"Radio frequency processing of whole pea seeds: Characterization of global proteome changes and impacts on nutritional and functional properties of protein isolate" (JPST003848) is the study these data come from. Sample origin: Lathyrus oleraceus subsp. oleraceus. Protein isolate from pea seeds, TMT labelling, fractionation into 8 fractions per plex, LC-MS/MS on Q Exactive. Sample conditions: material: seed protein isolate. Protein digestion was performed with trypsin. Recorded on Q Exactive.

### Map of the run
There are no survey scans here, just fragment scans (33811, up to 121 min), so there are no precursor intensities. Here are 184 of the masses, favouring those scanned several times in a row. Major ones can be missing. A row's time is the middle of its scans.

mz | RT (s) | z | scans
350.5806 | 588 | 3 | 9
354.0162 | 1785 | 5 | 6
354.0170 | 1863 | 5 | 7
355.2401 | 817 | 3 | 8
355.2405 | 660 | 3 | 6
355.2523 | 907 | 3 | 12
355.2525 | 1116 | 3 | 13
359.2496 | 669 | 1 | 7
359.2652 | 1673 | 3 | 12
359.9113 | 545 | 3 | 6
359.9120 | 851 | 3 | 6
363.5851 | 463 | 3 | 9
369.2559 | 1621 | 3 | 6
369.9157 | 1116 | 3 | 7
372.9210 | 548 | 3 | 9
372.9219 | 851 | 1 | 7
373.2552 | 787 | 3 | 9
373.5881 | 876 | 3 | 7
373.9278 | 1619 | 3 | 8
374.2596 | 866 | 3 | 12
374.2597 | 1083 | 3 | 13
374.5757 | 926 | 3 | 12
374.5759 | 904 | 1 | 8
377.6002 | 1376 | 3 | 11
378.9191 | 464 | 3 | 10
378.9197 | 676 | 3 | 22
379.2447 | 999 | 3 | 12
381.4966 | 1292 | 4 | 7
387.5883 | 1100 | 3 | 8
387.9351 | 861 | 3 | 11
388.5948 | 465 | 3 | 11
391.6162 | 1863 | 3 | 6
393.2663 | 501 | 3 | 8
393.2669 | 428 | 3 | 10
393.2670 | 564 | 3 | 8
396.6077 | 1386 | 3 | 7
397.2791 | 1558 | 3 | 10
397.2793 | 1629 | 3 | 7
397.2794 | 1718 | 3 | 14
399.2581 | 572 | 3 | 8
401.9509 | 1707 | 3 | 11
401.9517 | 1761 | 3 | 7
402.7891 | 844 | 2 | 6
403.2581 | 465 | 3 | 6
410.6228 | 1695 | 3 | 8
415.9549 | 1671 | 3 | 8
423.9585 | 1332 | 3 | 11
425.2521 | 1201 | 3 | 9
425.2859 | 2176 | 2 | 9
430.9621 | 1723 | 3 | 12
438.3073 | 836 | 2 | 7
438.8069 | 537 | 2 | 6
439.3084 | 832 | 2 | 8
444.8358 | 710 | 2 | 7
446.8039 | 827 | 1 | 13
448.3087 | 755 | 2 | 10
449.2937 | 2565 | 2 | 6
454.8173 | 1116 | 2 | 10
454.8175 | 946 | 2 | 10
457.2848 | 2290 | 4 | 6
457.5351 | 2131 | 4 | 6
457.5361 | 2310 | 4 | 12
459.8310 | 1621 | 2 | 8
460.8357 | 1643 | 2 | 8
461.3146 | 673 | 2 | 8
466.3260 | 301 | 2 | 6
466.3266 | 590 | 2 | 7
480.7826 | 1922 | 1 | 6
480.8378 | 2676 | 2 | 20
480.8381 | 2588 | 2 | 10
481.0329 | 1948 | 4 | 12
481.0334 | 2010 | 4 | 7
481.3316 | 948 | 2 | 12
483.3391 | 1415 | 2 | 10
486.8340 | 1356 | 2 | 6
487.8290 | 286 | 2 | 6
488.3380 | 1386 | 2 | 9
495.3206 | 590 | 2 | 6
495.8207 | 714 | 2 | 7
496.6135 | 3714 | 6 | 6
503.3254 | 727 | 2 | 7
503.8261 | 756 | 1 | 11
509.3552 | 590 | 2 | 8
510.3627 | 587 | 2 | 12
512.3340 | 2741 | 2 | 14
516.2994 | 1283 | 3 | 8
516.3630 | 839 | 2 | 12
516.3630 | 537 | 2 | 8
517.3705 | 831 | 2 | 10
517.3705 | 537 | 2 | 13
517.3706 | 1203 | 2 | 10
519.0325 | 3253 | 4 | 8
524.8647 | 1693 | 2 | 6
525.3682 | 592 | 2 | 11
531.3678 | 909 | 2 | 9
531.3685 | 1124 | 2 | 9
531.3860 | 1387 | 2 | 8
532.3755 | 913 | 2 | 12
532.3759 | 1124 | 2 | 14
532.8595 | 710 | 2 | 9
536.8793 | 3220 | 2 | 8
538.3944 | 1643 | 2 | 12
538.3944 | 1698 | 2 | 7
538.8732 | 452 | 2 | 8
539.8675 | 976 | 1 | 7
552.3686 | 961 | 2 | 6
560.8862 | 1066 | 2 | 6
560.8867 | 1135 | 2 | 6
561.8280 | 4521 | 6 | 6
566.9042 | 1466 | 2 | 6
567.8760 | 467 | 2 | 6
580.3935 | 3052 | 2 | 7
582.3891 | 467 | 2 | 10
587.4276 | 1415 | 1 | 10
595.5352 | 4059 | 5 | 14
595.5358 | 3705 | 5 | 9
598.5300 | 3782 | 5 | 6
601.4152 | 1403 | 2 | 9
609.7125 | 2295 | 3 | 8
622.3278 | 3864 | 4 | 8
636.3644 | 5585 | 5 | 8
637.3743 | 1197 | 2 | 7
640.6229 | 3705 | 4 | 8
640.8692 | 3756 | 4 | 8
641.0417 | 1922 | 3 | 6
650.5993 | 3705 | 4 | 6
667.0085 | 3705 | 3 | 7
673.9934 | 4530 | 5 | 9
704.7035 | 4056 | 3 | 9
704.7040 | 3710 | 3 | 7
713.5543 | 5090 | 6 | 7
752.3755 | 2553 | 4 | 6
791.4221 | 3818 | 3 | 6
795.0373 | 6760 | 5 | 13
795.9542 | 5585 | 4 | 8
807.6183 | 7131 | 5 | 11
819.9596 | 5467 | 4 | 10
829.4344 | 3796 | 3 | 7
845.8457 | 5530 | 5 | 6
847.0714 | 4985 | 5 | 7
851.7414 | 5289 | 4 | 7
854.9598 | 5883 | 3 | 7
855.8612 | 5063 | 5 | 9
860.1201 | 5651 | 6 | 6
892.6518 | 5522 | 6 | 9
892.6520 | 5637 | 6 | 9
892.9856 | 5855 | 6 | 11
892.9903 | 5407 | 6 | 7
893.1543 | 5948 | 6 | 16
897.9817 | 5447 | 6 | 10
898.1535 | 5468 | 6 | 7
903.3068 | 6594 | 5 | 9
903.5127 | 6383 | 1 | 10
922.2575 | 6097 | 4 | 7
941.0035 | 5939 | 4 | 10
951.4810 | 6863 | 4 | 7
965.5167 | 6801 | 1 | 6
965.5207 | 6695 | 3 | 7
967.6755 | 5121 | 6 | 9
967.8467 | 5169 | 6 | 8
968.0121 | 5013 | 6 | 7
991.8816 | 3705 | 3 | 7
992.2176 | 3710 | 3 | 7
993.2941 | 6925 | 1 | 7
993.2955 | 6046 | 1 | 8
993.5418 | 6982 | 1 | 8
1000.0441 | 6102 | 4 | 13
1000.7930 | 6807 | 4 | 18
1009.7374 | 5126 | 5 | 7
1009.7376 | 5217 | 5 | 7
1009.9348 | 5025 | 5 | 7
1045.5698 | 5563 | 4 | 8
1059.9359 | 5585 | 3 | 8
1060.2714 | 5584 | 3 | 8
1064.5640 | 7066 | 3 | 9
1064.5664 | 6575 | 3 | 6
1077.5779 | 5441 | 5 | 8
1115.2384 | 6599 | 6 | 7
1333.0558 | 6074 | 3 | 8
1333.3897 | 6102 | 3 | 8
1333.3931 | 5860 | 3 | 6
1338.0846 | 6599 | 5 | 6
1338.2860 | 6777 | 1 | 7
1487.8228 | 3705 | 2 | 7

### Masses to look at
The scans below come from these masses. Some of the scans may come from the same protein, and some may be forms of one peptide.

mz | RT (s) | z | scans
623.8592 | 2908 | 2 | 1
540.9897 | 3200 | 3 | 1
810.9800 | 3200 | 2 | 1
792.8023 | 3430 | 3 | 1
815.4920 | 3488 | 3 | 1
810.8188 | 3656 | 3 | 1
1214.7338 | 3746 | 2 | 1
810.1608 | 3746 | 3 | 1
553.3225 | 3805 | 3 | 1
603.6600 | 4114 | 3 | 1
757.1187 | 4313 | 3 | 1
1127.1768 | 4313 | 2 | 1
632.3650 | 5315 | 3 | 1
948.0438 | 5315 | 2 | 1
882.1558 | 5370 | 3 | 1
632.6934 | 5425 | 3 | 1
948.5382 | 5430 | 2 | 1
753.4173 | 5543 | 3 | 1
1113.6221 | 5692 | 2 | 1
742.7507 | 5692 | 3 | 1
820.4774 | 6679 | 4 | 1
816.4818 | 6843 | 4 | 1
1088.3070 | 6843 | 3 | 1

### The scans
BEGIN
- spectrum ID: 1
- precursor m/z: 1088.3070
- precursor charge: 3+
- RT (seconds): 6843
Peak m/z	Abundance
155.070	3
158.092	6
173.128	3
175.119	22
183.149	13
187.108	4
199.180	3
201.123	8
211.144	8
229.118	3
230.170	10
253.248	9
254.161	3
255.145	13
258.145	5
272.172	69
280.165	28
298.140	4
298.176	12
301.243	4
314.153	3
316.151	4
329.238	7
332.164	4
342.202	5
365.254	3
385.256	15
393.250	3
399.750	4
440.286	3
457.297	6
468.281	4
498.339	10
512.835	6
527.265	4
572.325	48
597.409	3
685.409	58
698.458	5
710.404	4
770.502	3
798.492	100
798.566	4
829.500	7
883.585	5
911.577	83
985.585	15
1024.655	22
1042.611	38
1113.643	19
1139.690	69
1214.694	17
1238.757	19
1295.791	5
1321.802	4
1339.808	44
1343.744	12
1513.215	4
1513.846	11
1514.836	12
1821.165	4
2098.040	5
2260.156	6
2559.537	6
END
Assigned peaks:
175.119  y(1)
272.172  y(2)
385.256  y(3)
498.339  y(4)
597.409  y(5)
698.458  y(6)
829.500  y(7)
985.585  y(9)
1042.611  y(10)
1113.643  y(11)
1214.694  y(12)
1343.744  y(13)
1513.846  y(15)
329.238  b(1)
457.297  b(2)
572.325  b(3)
685.409  b(4)
798.492  b(5)
911.577  b(6)
1024.655  b(7)
1139.690  b(8)
1238.757  b(9)
1339.808  b(10)
158.092  y(1)-NH3
254.161  y(2)-H2O
255.145  y(2)-NH3
1321.802  b(10)-H2O
301.243  a(1)
770.502  a(5)
883.585  a(6)
173.128  int(VT-CO)
183.149  int(PL-CO)
201.123  int(VT)
211.144  int(PL)
229.118  int(DL)
258.145  int(SLG)
280.165  int(VTP-H2O)
298.140  int(DVT-H2O)
298.176  int(VTP)
314.153  int(VMT-H2O)
316.151  int(DVT)
332.164  int(VMT)
342.202  int(DLL)
468.281  int(PLSLG)
230.170  cleaved tag
1514.836  y(15) iso1
Interpretation: [TMT6plex]-VQDLLLLDVTPLSLGLETAGGVMTVLIPR
Est. probability: 99%
From: Heat shock protein hsp70 (hsp70, Q40980)

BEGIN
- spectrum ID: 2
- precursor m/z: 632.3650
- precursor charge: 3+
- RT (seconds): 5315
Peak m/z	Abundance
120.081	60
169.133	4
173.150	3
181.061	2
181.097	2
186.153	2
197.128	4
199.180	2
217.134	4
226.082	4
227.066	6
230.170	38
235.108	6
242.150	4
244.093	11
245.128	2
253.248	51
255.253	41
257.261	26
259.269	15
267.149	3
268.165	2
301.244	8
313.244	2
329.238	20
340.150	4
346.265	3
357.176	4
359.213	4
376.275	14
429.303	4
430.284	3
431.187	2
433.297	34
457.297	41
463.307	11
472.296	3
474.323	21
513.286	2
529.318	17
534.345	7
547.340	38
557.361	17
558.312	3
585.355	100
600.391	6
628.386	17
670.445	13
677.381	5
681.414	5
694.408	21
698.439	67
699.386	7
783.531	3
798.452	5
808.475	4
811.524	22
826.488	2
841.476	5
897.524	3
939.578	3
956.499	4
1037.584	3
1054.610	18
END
Assigned peaks:
376.275  y(1)
433.297  y(2)
547.340  y(3)
694.408  y(4)
841.476  y(5)
956.499  y(6)
329.238  b(1)
457.297  b(2)
585.355  b(3)
698.439  b(4)
811.524  b(5)
939.578  b(6)
1054.610  b(7)
677.381  y(4)-NH3
681.414  b(4)-NH3
1037.584  b(7)-NH3
301.244  a(1)
429.303  a(2)
557.361  a(3)
670.445  a(4)
783.531  a(5)
242.150  int(QL)
244.093  int(QD)
357.176  int(LQD)
120.081  immonium F
230.170  cleaved tag
Interpretation: [TMT6plex]-VQQLLQDFFNGK[TMT6plex]
Est. probability: 99%
From: Heat shock protein hsp70 (hsp70, Q40980)

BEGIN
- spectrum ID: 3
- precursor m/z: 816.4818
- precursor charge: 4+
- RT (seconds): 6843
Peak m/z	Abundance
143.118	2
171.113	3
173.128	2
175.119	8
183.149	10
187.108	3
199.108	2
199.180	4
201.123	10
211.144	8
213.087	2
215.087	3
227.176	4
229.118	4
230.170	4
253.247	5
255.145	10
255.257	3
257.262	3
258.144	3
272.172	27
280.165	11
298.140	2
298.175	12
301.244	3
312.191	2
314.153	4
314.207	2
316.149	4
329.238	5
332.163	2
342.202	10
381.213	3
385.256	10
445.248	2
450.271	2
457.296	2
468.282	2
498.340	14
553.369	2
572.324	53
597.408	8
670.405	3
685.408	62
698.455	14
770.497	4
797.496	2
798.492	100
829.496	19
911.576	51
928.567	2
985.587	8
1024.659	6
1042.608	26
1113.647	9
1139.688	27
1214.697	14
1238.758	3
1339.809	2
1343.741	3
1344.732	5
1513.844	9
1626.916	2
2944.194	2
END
The same neutral mass as scan 1, at another charge and at about the same time. Shared peaks include scan 1's y(6), y(7), y(9), y(10), y(11), y(12), y(13) and y(15).
Assigned peaks:
175.119  y(1)
272.172  y(2)
385.256  y(3)
498.340  y(4)
597.408  y(5)
698.455  y(6)
829.496  y(7)
928.567  y(8)
985.587  y(9)
1042.608  y(10)
1113.647  y(11)
1214.697  y(12)
1343.741  y(13)
1513.844  y(15)
1626.916  y(16)
329.238  b(1)
457.296  b(2)
572.324  b(3)
685.408  b(4)
798.492  b(5)
911.576  b(6)
1024.659  b(7)
1139.688  b(8)
1238.758  b(9)
1339.809  b(10)
255.145  y(2)-NH3
301.244  a(1)
770.497  a(5)
143.118  int(LG-CO)
171.113  int(LG)
173.128  int(VT-CO)
183.149  int(PL-CO)
199.108  int(TP)
199.180  int(LL-CO)
201.123  int(VT)
211.144  int(PL)
227.176  int(LL)
229.118  int(DL)
258.144  int(SLG)
280.165  int(VTP-H2O)
298.140  int(DVT-H2O)
298.175  int(VTP)
312.191  int(TPL)
314.153  int(VMT-H2O)
314.207  int(LSL)
316.149  int(DVT)
332.163  int(VMT)
342.202  int(DLL)
445.248  int(MTVL)
468.282  int(PLSLG)
230.170  cleaved tag
Interpretation: [TMT6plex]-VQDLLLLDVTPLSLGLETAGGVMTVLIPR
Est. probability: 99%
From: Heat shock protein hsp70 (hsp70, Q40980)

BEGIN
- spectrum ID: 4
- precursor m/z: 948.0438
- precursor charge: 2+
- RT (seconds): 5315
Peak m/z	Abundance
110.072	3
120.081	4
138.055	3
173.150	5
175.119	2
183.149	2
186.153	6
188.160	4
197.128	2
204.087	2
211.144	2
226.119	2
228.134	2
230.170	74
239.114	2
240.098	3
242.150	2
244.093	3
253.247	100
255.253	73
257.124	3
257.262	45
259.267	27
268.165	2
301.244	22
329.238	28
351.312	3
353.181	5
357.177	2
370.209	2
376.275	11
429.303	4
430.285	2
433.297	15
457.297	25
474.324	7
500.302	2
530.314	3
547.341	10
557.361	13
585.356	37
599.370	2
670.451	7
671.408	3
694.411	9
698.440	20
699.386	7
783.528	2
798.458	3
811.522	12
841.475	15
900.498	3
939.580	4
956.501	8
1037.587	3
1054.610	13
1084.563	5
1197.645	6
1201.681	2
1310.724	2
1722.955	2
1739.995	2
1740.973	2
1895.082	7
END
Same neutral mass as scan 2, in a different charge state and at about the same time. Shared peaks include that scan's b(6), b(7), y(1), y(2), y(3), y(4), y(5) and y(6).
Assigned peaks:
376.275  y(1)
433.297  y(2)
547.341  y(3)
694.411  y(4)
841.475  y(5)
956.501  y(6)
1084.563  y(7)
1197.645  y(8)
1310.724  y(9)
329.238  b(1)
457.297  b(2)
585.356  b(3)
698.440  b(4)
811.522  b(5)
939.580  b(6)
1054.610  b(7)
1201.681  b(8)
530.314  y(3)-NH3
1037.587  b(7)-NH3
301.244  a(1)
429.303  a(2)
557.361  a(3)
783.528  a(5)
1895.082  precursor
357.177  int(LQD)
370.209  int(QQL)
120.081  immonium F
230.170  cleaved tag
Interpretation: [TMT6plex]-VQQLLQDFFNGK[TMT6plex]
Est. probability: 99%
From: Heat shock protein hsp70 (hsp70, Q40980)

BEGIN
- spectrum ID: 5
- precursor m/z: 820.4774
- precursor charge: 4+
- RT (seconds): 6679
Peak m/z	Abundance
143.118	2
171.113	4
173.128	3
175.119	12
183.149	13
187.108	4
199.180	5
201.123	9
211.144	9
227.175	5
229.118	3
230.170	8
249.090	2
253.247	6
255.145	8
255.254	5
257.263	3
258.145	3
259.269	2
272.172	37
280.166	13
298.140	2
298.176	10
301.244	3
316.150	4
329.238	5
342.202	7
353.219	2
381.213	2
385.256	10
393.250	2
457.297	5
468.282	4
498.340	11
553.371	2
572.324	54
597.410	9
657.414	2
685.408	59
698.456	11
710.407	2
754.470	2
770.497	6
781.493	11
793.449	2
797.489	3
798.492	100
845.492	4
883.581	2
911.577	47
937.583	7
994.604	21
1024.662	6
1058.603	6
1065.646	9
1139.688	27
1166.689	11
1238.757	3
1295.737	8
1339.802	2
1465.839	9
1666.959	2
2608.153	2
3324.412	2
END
Relative to scan 1, this peptide measures about 15.98 Da heavier. Shared peaks include scan 1's b(9), b(10), y(1), y(2), y(3), y(4), y(5) and y(6). Shifted by that mass: that scan's y(7) to 845.492, y(10) to 1058.603.
Assigned peaks:
175.119  y(1)
272.172  y(2)
385.256  y(3)
498.340  y(4)
597.410  y(5)
698.456  y(6)
845.492  y(7)
1058.603  y(10)
329.238  b(1)
457.297  b(2)
572.324  b(3)
685.408  b(4)
798.492  b(5)
911.577  b(6)
1024.662  b(7)
1139.688  b(8)
1238.757  b(9)
1339.802  b(10)
255.145  y(2)-NH3
781.493  y(7)-CH4SO
937.583  y(9)-CH4SO
994.604  y(10)-CH4SO
1065.646  y(11)-CH4SO
1166.689  y(12)-CH4SO
1295.737  y(13)-CH4SO
1465.839  y(15)-CH4SO
301.244  a(1)
657.414  a(4)
770.497  a(5)
883.581  a(6)
143.118  int(LG-CO)
171.113  int(LG)
173.128  int(VT-CO)
183.149  int(PL-CO)
199.180  int(LL-CO)
201.123  int(VT)
211.144  int(PL)
227.175  int(LL)
229.118  int(DL)
249.090  int(M[Oxidation]T)
258.145  int(SLG)
280.166  int(VTP-H2O)
298.140  int(DVT-H2O)
298.176  int(VTP)
316.150  int(DVT)
342.202  int(DLL)
468.282  int(PLSLG)
230.170  cleaved tag
Interpretation: [TMT6plex]-VQDLLLLDVTPLSLGLETAGGVM[Oxidation]TVLIPR
Est. probability: 99%
From: Heat shock protein hsp70 (hsp70, Q40980)

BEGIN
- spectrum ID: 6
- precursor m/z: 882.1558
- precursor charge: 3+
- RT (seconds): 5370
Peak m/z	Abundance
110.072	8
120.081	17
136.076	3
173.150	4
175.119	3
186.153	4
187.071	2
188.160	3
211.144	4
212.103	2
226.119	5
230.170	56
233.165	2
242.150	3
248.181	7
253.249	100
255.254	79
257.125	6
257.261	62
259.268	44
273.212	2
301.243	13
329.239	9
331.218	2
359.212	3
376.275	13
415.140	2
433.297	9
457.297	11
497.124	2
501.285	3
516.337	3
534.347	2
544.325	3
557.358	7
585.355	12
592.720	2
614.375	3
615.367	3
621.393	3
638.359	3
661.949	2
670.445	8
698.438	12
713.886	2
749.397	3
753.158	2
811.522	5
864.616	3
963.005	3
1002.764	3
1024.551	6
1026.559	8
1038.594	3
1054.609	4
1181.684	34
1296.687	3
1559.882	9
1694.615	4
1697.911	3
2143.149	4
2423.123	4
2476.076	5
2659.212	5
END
Relative to scan 2, this peptide measures about 749.37 Da heavier. Recurring here: scan 2's b(1), b(2), b(3), b(4), b(5), b(7) and y(1).
Assigned peaks:
376.275  y(1)
638.359  y(3)
1181.684  y(6)
329.239  b(1)
457.297  b(2)
585.355  b(3)
698.438  b(4)
811.522  b(5)
1054.609  b(7)
301.243  a(1)
557.358  a(3)
670.445  a(4)
544.325  int(GK[+229.1629]E)
120.081  immonium F
230.170  cleaved tag
Interpretation: [+229.1629]-VQQLLQDFFN[+0.9840]GK[+229.1629]ELC[+45.9877]K[+229.1629]
Est. probability: 90%
From: Heat shock protein hsp70 (hsp70, Q40980)

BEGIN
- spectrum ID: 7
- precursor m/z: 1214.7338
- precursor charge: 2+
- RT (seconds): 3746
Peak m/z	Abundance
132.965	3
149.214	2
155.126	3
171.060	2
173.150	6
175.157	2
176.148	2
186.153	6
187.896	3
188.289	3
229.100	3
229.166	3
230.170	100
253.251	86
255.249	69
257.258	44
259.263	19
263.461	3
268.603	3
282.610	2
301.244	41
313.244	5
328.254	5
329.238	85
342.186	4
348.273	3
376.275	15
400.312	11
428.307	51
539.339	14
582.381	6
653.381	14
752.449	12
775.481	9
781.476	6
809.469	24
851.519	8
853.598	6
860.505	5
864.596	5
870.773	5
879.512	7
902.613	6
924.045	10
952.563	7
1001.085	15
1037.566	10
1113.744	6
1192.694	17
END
Assigned peaks:
376.275  y(1)
539.339  y(2)
653.381  y(3)
752.449  y(4)
851.519  y(5)
1192.694  y(8)
775.481  y(9)^2
924.045  y(12)^2
952.563  y(13)^2
1001.085  y(14)^2
329.238  b(1)
428.307  b(2)
582.381  b(4)
879.512  b(7)
301.244  a(1)
400.312  a(2)
229.100  int(PM)
342.186  int(PMI)
809.469  int(PGPAEK[TMT6plex])
230.170  cleaved tag
Interpretation: [TMT6plex]-VVPGPAEK[TMT6plex]PMIVVNYK[TMT6plex]
Est. probability: 99%
From: Heat shock protein hsp70 (hsp70, Q40980)

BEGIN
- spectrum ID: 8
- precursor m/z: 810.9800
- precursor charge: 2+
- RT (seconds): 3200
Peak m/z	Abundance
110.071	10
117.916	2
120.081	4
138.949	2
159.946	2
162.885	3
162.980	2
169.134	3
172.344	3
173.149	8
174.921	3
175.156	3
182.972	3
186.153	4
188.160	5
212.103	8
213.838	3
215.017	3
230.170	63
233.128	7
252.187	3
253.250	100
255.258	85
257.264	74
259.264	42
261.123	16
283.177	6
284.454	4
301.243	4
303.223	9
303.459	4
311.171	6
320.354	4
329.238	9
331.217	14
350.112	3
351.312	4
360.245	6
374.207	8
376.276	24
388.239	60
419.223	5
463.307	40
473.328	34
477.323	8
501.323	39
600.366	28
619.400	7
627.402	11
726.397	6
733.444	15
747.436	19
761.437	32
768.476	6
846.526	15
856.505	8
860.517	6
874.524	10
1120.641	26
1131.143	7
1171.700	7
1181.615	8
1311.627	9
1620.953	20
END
Assigned peaks:
376.276  y(1)
463.307  y(2)
600.366  y(3)
747.436  y(4)
860.517  y(5)
1120.641  y(7)
331.217  b(1)
388.239  b(2)
501.323  b(3)
761.437  b(5)
874.524  b(6)
856.505  b(6)-H2O
303.223  a(1)
360.245  a(2)
473.328  a(3)
733.444  a(5)
846.526  a(6)
1620.953  precursor
374.207  int(LPY)
110.071  immonium H
120.081  immonium F
230.170  cleaved tag
Interpretation: [TMT6plex]-TGLPYIFHSK[TMT6plex]
Est. probability: 99%
From: UDP-arabinopyranose mutase (KIW84_036192, A0A9D4Y4X1)

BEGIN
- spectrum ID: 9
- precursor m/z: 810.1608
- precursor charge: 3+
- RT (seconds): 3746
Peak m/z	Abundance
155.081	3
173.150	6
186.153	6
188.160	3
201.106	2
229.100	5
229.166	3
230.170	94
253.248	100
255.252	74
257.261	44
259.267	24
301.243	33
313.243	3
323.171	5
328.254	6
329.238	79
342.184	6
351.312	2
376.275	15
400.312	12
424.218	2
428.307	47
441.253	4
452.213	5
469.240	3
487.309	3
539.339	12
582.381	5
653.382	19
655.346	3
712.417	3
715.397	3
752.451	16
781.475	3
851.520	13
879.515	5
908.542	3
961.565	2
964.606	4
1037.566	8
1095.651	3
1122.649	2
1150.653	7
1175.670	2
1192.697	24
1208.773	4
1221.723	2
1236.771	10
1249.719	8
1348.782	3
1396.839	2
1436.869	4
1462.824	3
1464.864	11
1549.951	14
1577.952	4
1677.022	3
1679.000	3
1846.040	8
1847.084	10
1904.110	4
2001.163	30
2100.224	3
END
The same neutral mass as scan 7, at another charge and at about the same time. The peaks in common include that scan's b(4), b(7), y(1), y(2), y(3), y(4), y(5) and y(8).
Assigned peaks:
376.275  y(1)
539.339  y(2)
653.382  y(3)
752.451  y(4)
851.520  y(5)
964.606  y(6)
1095.651  y(7)
1192.697  y(8)
1549.951  y(9)
1679.000  y(10)
1847.084  y(12)
1904.110  y(13)
2001.163  y(14)
2100.224  y(15)
329.238  b(1)
428.307  b(2)
582.381  b(4)
879.515  b(7)
1236.771  b(8)
1464.864  b(10)
1577.952  b(11)
1677.022  b(12)
1175.670  y(8)-NH3
301.243  a(1)
400.312  a(2)
1208.773  a(8)
1436.869  a(10)
155.081  int(PG)
201.106  int(PM-CO)
229.100  int(PM)
323.171  int(PGPA)
342.184  int(PMI)
441.253  int(PMIV)
452.213  int(PGPAE)
487.309  int(EK[TMT6plex])
715.397  int(EK[TMT6plex]PM)
230.170  cleaved tag
Interpretation: [TMT6plex]-VVPGPAEK[TMT6plex]PMIVVNYK[TMT6plex]
Est. probability: 99%
From: Heat shock protein hsp70 (hsp70, Q40980)

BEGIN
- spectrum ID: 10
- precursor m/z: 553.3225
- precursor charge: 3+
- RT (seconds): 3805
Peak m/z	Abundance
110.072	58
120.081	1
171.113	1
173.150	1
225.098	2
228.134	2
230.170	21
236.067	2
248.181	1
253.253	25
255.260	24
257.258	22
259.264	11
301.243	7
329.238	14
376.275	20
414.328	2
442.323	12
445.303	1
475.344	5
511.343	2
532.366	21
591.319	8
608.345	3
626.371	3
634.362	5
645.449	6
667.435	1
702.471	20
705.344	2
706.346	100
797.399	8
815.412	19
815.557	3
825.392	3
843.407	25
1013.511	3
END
Assigned peaks:
376.275  y(1)
475.344  y(2)
532.366  y(3)
645.449  y(4)
702.471  y(5)
815.557  y(6)
329.238  b(1)
442.323  b(2)
591.319  b(3)
706.346  b(4)
843.407  b(5)
1013.511  b(7)
825.392  b(5)-H2O
301.243  a(1)
414.328  a(2)
815.412  a(5)
171.113  int(LG)
228.134  int(GLG)
110.072  immonium H
230.170  cleaved tag
Interpretation: [+229.1629]-VIC[+45.9877]DHLGLGVK[+229.1629]
Est. probability: 90%
From: UDP-arabinopyranose mutase (KIW84_036192, A0A9D4Y4X1)

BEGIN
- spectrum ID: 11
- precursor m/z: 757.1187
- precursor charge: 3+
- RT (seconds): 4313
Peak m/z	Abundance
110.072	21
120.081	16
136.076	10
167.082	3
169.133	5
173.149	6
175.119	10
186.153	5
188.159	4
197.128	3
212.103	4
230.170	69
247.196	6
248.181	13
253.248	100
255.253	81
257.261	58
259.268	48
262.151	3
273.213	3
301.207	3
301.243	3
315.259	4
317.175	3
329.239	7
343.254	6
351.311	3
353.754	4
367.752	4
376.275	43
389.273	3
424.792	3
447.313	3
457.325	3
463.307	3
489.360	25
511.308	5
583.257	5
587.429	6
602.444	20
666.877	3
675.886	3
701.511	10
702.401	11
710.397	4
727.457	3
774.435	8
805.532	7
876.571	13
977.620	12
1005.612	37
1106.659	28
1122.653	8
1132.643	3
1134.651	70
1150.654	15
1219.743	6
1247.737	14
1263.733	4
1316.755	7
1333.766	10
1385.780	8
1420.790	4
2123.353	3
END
Assigned peaks:
376.275  y(1)
489.360  y(2)
602.444  y(3)
701.511  y(4)
587.429  b(1)
367.752  b(2)^2
805.532  b(3)
876.571  b(4)
1005.612  b(5)
1134.651  b(6)
1247.737  b(7)
1316.755  b(8)-H2O
702.401  b(9)-H2O^2
977.620  a(5)
1106.659  a(6)
1219.743  a(7)
120.081  immonium F
230.170  cleaved tag
Interpretation: [TMT6plex]-K[TMT6plex]FAAEEISSM[Oxidation]VLIK[TMT6plex]
Est. probability: 99%
From: Heat shock protein hsp70 (hsp70, Q40980)

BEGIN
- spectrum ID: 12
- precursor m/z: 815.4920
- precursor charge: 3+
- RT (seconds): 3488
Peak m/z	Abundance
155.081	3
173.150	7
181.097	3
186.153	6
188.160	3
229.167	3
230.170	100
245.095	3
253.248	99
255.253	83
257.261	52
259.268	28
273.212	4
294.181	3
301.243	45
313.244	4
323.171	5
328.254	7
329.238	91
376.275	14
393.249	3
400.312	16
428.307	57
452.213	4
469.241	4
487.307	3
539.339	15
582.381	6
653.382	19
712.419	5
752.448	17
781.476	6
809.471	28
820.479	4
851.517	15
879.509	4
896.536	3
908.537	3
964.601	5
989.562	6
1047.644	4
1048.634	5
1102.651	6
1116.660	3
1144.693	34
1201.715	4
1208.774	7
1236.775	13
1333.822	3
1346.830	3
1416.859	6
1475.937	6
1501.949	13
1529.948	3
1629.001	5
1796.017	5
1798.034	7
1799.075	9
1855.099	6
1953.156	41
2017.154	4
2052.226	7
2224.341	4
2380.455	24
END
Compared with scan 9, the neutral mass is about 15.99 Da heavier. Shared peaks include scan 9's b(7), b(8), y(1), y(2), y(3), y(4), y(5) and y(6). Shifted by that mass: scan 9's y(14) to 2017.154.
Assigned peaks:
376.275  y(1)
539.339  y(2)
653.382  y(3)
752.448  y(4)
851.517  y(5)
964.601  y(6)
2017.154  y(14)
329.238  b(1)
428.307  b(2)
582.381  b(4)
879.509  b(7)
1236.775  b(8)
1333.822  b(9)
896.536  b(13)^2
1047.644  y(7)-CH4SO
1144.693  y(8)-CH4SO
1501.949  y(9)-CH4SO
1799.075  y(12)-CH4SO
1953.156  y(14)-CH4SO
2052.226  y(15)-CH4SO
1416.859  b(10)-CH4SO
1529.948  b(11)-CH4SO
301.243  a(1)
400.312  a(2)
1208.774  a(8)
323.171  int(PGPA)
452.213  int(PGPAE)
809.471  int(PGPAEK[TMT6plex])
230.170  cleaved tag
Interpretation: [TMT6plex]-VVPGPAEK[TMT6plex]PM[Oxidation]IVVNYK[TMT6plex]
Est. probability: 99%
From: Heat shock protein hsp70 (hsp70, Q40980)

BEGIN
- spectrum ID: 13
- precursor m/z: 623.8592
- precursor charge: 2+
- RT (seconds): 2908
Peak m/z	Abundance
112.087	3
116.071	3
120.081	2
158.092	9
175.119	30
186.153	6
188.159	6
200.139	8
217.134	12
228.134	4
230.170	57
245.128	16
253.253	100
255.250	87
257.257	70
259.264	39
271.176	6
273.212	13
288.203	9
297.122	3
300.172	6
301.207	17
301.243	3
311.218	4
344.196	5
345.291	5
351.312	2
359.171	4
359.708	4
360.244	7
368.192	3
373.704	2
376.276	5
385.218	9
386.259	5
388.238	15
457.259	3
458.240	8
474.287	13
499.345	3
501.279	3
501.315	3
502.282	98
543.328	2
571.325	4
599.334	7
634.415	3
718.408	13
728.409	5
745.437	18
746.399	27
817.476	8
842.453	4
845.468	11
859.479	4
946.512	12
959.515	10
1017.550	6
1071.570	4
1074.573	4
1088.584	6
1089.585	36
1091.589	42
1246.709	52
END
Assigned peaks:
175.119  y(1)
288.203  y(2)
501.315  y(4)
745.437  y(6)
859.479  y(7)
946.512  y(8)
301.207  b(1)
388.238  b(2)
502.282  b(3)
599.334  b(4)
746.399  b(5)
845.468  b(6)
959.515  b(7)
158.092  y(1)-NH3
271.176  y(2)-NH3
385.218  y(3)-NH3
728.409  y(6)-NH3
842.453  y(7)-NH3
273.212  a(1)
360.244  a(2)
474.287  a(3)
718.408  a(5)
817.476  a(6)
1246.709  precursor
344.196  int(PFV)
359.171  int(NPF)
458.240  int(NPFV)
571.325  int(PFVNL)
112.087  immonium R-NH3
120.081  immonium F
230.170  cleaved tag
Interpretation: [TMT6plex]-ASNPFVNLR
Est. probability: 99%
From: UDP-arabinopyranose mutase (KIW84_036192, A0A9D4Y4X1)

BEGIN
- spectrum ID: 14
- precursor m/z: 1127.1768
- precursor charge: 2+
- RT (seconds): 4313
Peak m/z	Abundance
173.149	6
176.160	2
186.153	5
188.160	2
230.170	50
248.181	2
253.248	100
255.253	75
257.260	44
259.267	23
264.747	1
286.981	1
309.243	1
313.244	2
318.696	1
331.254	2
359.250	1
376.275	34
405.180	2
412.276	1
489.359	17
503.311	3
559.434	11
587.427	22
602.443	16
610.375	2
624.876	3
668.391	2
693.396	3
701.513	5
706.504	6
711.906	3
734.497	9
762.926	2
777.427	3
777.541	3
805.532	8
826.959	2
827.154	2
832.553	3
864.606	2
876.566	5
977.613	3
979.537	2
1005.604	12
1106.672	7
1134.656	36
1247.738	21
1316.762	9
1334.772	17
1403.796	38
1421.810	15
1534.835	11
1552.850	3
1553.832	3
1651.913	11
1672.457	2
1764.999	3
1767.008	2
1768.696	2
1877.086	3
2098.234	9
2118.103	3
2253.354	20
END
Compared with scan 11, the neutral mass is about 16.00 Da lighter. Recurring here: scan 11's b(4), b(5), b(6), b(7), y(1), y(2), y(3) and y(4).
Assigned peaks:
376.275  y(1)
489.359  y(2)
602.443  y(3)
701.513  y(4)
832.553  y(5)
624.876  y(9)^2
587.427  b(1)
734.497  b(2)
805.532  b(3)
876.566  b(4)
1005.604  b(5)
1134.656  b(6)
1247.738  b(7)
1334.772  b(8)
1421.810  b(9)
1552.850  b(10)
1651.913  b(11)
1764.999  b(12)
359.250  y(1)-NH3
1316.762  b(8)-H2O
1403.796  b(9)-H2O
1534.835  b(10)-H2O
559.434  a(1)
706.504  a(2)
777.541  a(3)
977.613  a(5)
2253.354  precursor
405.180  int(SSMV)
230.170  cleaved tag
Interpretation: [TMT6plex]-K[TMT6plex]FAAEEISSMVLIK[TMT6plex]
Est. probability: 99%
From: Heat shock protein hsp70 (hsp70, Q40980)

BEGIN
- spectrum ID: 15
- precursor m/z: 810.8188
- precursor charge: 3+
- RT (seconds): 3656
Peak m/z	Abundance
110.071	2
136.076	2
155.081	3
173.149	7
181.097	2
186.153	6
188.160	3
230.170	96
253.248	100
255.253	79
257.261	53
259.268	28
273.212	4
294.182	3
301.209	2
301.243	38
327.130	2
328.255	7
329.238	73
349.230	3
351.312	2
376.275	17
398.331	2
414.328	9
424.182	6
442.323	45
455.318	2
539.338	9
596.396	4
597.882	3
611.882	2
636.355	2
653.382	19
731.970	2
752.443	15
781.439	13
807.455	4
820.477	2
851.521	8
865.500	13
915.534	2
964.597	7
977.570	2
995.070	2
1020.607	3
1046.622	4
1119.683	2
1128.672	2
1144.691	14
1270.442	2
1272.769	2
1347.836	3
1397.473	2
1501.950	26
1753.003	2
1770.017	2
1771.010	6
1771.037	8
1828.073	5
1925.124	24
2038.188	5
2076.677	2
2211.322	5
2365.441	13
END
Assigned peaks:
376.275  y(1)
539.338  y(2)
653.382  y(3)
752.443  y(4)
851.521  y(5)
964.597  y(6)
995.070  y(14)^2
329.238  b(1)
442.323  b(2)
596.396  b(4)
865.500  b(7)
611.882  b(8)^2
636.355  y(3)-NH3
1144.691  y(8)-CH4SO
1501.950  y(9)-CH4SO
1828.073  y(13)-CH4SO
1925.124  y(14)-CH4SO
301.243  a(1)
414.328  a(2)
327.130  int(GPGD)
424.182  int(PGPGD)
781.439  int(PGPGDK[TMT6plex])
136.076  immonium Y
230.170  cleaved tag
Interpretation: [TMT6plex]-VIPGPGDK[TMT6plex]PM[Oxidation]IVVNYK[TMT6plex]
Est. probability: 99%
From: a variant or close relative of Heat shock protein hsp70 (hsp70, Q40980)

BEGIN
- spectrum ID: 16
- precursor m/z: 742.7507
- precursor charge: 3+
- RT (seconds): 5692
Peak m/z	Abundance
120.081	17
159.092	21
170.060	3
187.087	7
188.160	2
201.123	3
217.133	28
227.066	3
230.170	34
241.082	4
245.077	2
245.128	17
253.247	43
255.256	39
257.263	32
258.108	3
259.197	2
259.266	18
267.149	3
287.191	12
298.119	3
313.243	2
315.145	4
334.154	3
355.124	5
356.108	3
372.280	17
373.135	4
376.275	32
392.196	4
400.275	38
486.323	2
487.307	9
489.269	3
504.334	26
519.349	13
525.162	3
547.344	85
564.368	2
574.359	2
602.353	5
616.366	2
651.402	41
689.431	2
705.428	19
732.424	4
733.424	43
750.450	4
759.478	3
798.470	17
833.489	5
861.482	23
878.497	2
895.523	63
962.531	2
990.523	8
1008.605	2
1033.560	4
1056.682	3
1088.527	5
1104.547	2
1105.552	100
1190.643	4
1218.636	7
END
Assigned peaks:
376.275  y(1)
504.334  y(2)
651.402  y(3)
798.470  y(4)
895.523  y(5)
1008.605  y(6)
287.191  b(1)
400.275  b(2)
547.344  b(3)
733.424  b(4)
861.482  b(5)
990.523  b(6)
1105.552  b(7)
1218.636  b(8)
486.323  y(2)-H2O
487.307  y(2)-NH3
878.497  y(5)-NH3
1088.527  b(7)-NH3
259.197  a(1)
372.280  a(2)
519.349  a(3)
705.428  a(4)
833.489  a(5)
962.531  a(6)
1190.643  a(8)
217.133  int(PF-CO)
227.066  int(ED-H2O)
245.077  int(ED)
245.128  int(PF)
258.108  int(QE)
315.145  int(WQ)
334.154  int(FW)
355.124  int(QED-H2O)
373.135  int(QED)
392.196  int(PFF)
120.081  immonium F
159.092  immonium W
230.170  cleaved tag
Interpretation: [TMT6plex]-GIFWQEDIIPFFQK[TMT6plex]
Est. probability: 99%
From: UDP-arabinopyranose mutase (KIW84_036192, A0A9D4Y4X1)

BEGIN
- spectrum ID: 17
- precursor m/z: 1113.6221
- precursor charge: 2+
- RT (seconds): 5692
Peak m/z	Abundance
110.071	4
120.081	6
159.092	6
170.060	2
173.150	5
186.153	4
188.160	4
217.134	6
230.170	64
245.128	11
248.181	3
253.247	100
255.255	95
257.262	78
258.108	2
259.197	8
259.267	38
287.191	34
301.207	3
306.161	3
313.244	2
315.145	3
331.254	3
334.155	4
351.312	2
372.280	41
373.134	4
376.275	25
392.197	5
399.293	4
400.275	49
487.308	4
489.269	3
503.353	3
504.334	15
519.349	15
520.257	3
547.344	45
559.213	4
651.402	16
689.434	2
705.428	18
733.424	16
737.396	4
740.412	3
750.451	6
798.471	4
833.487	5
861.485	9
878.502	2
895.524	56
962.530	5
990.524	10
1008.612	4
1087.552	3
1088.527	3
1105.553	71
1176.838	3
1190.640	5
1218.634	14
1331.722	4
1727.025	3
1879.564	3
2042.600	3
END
Same neutral mass as scan 16, at another charge and at about the same time. Shared peaks include that scan's b(7), b(8), y(1), y(2), y(3), y(4), y(5) and y(6).
Assigned peaks:
376.275  y(1)
504.334  y(2)
651.402  y(3)
798.471  y(4)
895.524  y(5)
1008.612  y(6)
287.191  b(1)
400.275  b(2)
547.344  b(3)
733.424  b(4)
861.485  b(5)
990.524  b(6)
1105.553  b(7)
1218.634  b(8)
1331.722  b(9)
487.308  y(2)-NH3
878.502  y(5)-NH3
1088.527  b(7)-NH3
259.197  a(1)
372.280  a(2)
519.349  a(3)
705.428  a(4)
833.487  a(5)
962.530  a(6)
1190.640  a(8)
217.134  int(PF-CO)
245.128  int(PF)
258.108  int(QE)
306.161  int(FW-CO)
315.145  int(WQ)
334.155  int(FW)
373.134  int(QED)
392.197  int(PFF)
520.257  int(PFFQ)
559.213  int(WQED)
120.081  immonium F
159.092  immonium W
230.170  cleaved tag
Interpretation: [TMT6plex]-GIFWQEDIIPFFQK[TMT6plex]
Est. probability: 99%
From: UDP-arabinopyranose mutase (KIW84_036192, A0A9D4Y4X1)

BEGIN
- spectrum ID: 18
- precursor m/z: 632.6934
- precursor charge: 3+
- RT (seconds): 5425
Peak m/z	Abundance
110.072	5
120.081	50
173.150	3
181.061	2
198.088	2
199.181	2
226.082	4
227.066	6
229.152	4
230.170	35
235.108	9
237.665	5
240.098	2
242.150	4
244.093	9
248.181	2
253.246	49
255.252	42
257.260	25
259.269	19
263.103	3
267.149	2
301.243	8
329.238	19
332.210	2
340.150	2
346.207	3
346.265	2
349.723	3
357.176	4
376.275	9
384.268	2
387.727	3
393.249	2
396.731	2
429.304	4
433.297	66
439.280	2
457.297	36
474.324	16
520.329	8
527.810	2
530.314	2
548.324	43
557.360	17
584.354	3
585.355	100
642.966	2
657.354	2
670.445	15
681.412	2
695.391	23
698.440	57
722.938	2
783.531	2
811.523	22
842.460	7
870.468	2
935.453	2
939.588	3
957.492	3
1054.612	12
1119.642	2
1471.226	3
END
Against scan 2, this peptide measures about 0.99 Da heavier. Shared peaks include that scan's b(2), b(3), b(4), b(5), b(6), b(7), y(1) and y(2). Moved by the same mass: that scan's y(3) to 548.324, y(4) to 695.391, y(5) to 842.460, y(6) to 957.492.
Assigned peaks:
376.275  y(1)
433.297  y(2)
548.324  y(3)
695.391  y(4)
842.460  y(5)
957.492  y(6)
329.238  b(1)
457.297  b(2)
585.355  b(3)
698.440  b(4)
811.523  b(5)
939.588  b(6)
1054.612  b(7)
530.314  y(3)-H2O
681.412  b(4)-NH3
301.243  a(1)
429.304  a(2)
557.360  a(3)
670.445  a(4)
783.531  a(5)
235.108  int(DF-CO)
242.150  int(QL)
244.093  int(QD)
263.103  int(DF)
357.176  int(LQD)
120.081  immonium F
230.170  cleaved tag
Interpretation: [TMT6plex]-VQQLLQDFFN[Deamidated]GK[TMT6plex]
Est. probability: 99%
From: Heat shock protein hsp70 (hsp70, Q40980)

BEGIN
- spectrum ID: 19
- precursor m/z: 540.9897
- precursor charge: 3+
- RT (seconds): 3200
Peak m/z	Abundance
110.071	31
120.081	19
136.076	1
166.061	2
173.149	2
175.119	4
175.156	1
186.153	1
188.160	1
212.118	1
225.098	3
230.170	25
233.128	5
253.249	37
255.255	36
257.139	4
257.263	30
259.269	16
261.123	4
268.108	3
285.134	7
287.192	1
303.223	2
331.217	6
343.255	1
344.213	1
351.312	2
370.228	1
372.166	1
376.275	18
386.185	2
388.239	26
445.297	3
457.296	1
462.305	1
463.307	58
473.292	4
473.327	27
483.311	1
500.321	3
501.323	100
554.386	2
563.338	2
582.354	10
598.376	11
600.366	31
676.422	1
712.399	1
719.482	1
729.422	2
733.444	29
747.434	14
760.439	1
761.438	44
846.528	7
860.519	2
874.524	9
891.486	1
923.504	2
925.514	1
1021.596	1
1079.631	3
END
The same neutral mass as scan 8, at another charge and at about the same time. The peaks in common include that scan's b(3), b(5), b(6), y(1), y(2), y(3), y(4) and y(5).
Assigned peaks:
376.275  y(1)
463.307  y(2)
600.366  y(3)
747.434  y(4)
860.519  y(5)
331.217  b(1)
388.239  b(2)
501.323  b(3)
598.376  b(4)
761.438  b(5)
874.524  b(6)
1021.596  b(7)
445.297  y(2)-H2O
582.354  y(3)-H2O
729.422  y(4)-H2O
370.228  b(2)-H2O
483.311  b(3)-H2O
303.223  a(1)
473.327  a(3)
733.444  a(5)
846.528  a(6)
225.098  int(HS)
233.128  int(PY-CO)
257.139  int(FH-CO)
261.123  int(PY)
285.134  int(FH)
372.166  int(FHS)
110.071  immonium H
120.081  immonium F
136.076  immonium Y
230.170  cleaved tag
Interpretation: [TMT6plex]-TGLPYIFHSK[TMT6plex]
Est. probability: 99%
From: UDP-arabinopyranose mutase (KIW84_036192, A0A9D4Y4X1)

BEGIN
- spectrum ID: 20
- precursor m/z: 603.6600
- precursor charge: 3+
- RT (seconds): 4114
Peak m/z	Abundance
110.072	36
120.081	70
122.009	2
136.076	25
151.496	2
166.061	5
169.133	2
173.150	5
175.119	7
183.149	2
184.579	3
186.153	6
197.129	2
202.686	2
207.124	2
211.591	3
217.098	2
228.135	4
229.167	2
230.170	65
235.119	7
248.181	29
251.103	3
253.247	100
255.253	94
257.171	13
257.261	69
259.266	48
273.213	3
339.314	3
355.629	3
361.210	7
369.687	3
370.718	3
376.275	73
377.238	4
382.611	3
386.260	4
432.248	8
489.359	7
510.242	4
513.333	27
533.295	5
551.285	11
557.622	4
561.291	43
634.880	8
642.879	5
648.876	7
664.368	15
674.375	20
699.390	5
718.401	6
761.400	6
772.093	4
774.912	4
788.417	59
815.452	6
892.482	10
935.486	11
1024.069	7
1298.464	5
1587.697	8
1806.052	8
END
Assigned peaks:
376.275  y(1)
513.333  y(2)
257.171  y(2)^2
761.400  y(4)
361.210  b(1)
432.248  b(2)
561.291  b(3)
674.375  b(4)
788.417  b(5)
935.486  b(6)
533.295  a(3)
110.072  immonium H
120.081  immonium F
230.170  cleaved tag
Interpretation: [+229.1629]-MAEINFLC[+45.9877]VHK[+229.1629]
Est. probability: 90%
From: Glycylpeptide N-tetradecanoyltransferase (KIW84_013860, A0A9D5BL71)

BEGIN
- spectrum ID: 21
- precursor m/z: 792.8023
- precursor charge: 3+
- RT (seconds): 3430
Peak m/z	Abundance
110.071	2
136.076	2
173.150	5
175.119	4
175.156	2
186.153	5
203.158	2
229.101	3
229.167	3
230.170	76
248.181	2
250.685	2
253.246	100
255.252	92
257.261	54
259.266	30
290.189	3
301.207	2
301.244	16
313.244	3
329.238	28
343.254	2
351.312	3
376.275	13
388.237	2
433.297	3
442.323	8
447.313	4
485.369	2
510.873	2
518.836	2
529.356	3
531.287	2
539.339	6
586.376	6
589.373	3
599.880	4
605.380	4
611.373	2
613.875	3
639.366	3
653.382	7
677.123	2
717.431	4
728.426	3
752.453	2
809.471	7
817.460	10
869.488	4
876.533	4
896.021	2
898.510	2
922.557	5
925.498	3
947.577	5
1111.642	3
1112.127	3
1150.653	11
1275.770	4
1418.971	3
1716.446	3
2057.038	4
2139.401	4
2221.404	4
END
Assigned peaks:
376.275  y(1)
539.339  y(2)
653.382  y(3)
752.453  y(4)
809.471  y(5)
922.557  y(6)
1150.653  y(8)
896.021  y(12)^2
329.238  b(1)
442.323  b(2)
529.356  b(3)
586.376  b(4)
869.488  b(7)
613.875  b(8)^2
301.244  a(1)
136.076  immonium Y
230.170  cleaved tag
Interpretation: [TMT6plex]-VISGPGEK[TMT6plex]PMIGVNYK[TMT6plex]
Est. probability: 99%
From: a variant or close relative of Heat shock protein hsp70 (hsp70, Q40980)

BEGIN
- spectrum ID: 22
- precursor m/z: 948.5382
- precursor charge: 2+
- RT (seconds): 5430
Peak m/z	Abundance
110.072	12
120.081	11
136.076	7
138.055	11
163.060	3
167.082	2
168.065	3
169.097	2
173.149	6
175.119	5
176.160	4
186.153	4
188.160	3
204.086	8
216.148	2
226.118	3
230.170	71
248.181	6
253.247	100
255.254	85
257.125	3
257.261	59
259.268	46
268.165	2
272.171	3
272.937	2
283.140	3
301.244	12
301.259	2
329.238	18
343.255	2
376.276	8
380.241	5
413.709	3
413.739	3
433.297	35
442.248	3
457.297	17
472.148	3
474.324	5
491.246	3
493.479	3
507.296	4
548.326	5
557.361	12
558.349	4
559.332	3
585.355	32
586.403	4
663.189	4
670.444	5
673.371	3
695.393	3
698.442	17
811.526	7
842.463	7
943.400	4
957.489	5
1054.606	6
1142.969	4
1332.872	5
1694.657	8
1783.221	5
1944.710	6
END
Same neutral mass as scan 18, at another charge and at about the same time. Shared peaks include that scan's b(5), b(7), y(1), y(2), y(3), y(4), y(5) and y(6).
Assigned peaks:
376.276  y(1)
433.297  y(2)
548.326  y(3)
695.393  y(4)
842.463  y(5)
957.489  y(6)
329.238  b(1)
457.297  b(2)
585.355  b(3)
698.442  b(4)
811.526  b(5)
1054.606  b(7)
301.244  a(1)
557.361  a(3)
670.444  a(4)
120.081  immonium F
230.170  cleaved tag
Interpretation: [TMT6plex]-VQQLLQDFFN[Deamidated]GK[TMT6plex]
Est. probability: 99%
From: Heat shock protein hsp70 (hsp70, Q40980)

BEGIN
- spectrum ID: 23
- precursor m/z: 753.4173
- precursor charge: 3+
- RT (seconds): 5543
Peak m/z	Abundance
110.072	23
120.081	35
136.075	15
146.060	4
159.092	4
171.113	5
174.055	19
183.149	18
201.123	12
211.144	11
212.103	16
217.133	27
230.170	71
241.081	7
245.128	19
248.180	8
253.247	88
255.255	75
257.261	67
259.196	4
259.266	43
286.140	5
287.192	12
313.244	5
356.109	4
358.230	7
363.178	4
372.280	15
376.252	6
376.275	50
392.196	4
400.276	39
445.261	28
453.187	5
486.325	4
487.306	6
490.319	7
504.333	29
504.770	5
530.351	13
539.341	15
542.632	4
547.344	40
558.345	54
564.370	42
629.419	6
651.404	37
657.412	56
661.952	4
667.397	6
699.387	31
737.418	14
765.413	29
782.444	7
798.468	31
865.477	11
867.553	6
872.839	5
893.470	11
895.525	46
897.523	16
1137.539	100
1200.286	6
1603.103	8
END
Relative to scan 16, the neutral mass is about 32.00 Da heavier. The peaks in common include scan 16's b(1), b(2), b(3), y(1), y(2), y(3), y(4) and y(5). Moved by the same mass: scan 16's b(4) to 765.413, b(5) to 893.470, b(7) to 1137.539.
Assigned peaks:
376.275  y(1)
504.333  y(2)
651.404  y(3)
798.468  y(4)
895.525  y(5)
287.192  b(1)
400.276  b(2)
547.344  b(3)
765.413  b(4)
893.470  b(5)
1137.539  b(7)
486.325  y(2)-H2O
487.306  y(2)-NH3
259.196  a(1)
372.280  a(2)
737.418  a(4)
865.477  a(5)
392.196  int(PFF)
120.081  immonium F
159.092  immonium W
230.170  cleaved tag
Interpretation: [TMT6plex]-GIFW[Dioxidation]QEDIIPFFQK[TMT6plex]
Est. probability: 90%
From: UDP-arabinopyranose mutase (KIW84_036192, A0A9D4Y4X1)

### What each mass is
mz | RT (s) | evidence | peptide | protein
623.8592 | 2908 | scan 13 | [TMT6plex]-ASNPFVNLR | UDP-arabinopyranose mutase (A0A9D4Y4X1)
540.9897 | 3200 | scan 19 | [TMT6plex]-TGLPYIFHSK[TMT6plex] | UDP-arabinopyranose mutase (A0A9D4Y4X1)
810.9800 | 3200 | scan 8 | [TMT6plex]-TGLPYIFHSK[TMT6plex] | UDP-arabinopyranose mutase (A0A9D4Y4X1)
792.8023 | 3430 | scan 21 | [TMT6plex]-VISGPGEK[TMT6plex]PMIGVNYK[TMT6plex] | a variant or close relative of hsp70
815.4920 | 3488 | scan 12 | [TMT6plex]-VVPGPAEK[TMT6plex]PM[Oxidation]IVVNYK[TMT6plex] | hsp70
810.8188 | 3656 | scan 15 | [TMT6plex]-VIPGPGDK[TMT6plex]PM[Oxidation]IVVNYK[TMT6plex] | a variant or close relative of hsp70
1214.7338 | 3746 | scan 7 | [TMT6plex]-VVPGPAEK[TMT6plex]PMIVVNYK[TMT6plex] | hsp70
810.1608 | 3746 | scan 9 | [TMT6plex]-VVPGPAEK[TMT6plex]PMIVVNYK[TMT6plex] | hsp70
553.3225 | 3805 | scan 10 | [+229.1629]-VIC[+45.9877]DHLGLGVK[+229.1629] | UDP-arabinopyranose mutase (A0A9D4Y4X1)
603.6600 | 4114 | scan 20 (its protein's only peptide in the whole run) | [+229.1629]-MAEINFLC[+45.9877]VHK[+229.1629] | Glycylpeptide N-tetradecanoyltransferase (A0A9D5BL71) (rests on one peptide)
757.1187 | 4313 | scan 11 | [TMT6plex]-K[TMT6plex]FAAEEISSM[Oxidation]VLIK[TMT6plex] | hsp70
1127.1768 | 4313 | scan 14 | [TMT6plex]-K[TMT6plex]FAAEEISSMVLIK[TMT6plex] | hsp70
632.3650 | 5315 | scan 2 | [TMT6plex]-VQQLLQDFFNGK[TMT6plex] | hsp70
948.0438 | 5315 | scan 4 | [TMT6plex]-VQQLLQDFFNGK[TMT6plex] | hsp70
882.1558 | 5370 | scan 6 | [+229.1629]-VQQLLQDFFN[+0.9840]GK[+229.1629]ELC[+45.9877]K[+229.1629] | hsp70
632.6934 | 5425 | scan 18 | [TMT6plex]-VQQLLQDFFN[Deamidated]GK[TMT6plex] | hsp70
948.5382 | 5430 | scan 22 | [TMT6plex]-VQQLLQDFFN[Deamidated]GK[TMT6plex] | hsp70
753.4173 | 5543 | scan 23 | [TMT6plex]-GIFW[Dioxidation]QEDIIPFFQK[TMT6plex] | UDP-arabinopyranose mutase (A0A9D4Y4X1)
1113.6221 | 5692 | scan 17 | [TMT6plex]-GIFWQEDIIPFFQK[TMT6plex] | UDP-arabinopyranose mutase (A0A9D4Y4X1)
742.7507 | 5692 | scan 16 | [TMT6plex]-GIFWQEDIIPFFQK[TMT6plex] | UDP-arabinopyranose mutase (A0A9D4Y4X1)
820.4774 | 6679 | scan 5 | [TMT6plex]-VQDLLLLDVTPLSLGLETAGGVM[Oxidation]TVLIPR | hsp70
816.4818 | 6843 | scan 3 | [TMT6plex]-VQDLLLLDVTPLSLGLETAGGVMTVLIPR | hsp70
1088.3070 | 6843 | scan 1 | [TMT6plex]-VQDLLLLDVTPLSLGLETAGGVMTVLIPR | hsp70

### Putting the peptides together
- Scans 1, 2, 3, 4, 5, 6, 7, 9, 11, 12, 14, 15, 18, 21 and 22: 7 peptides of Heat shock protein hsp70 (hsp70, Q40980) or of its close relatives.
- Scans 8, 10, 13, 16, 17, 19 and 23: 4 peptides of UDP-arabinopyranose mutase (KIW84_036192, A0A9D4Y4X1). These scans cover residues 245-274 and 279-292 of its 353 residues.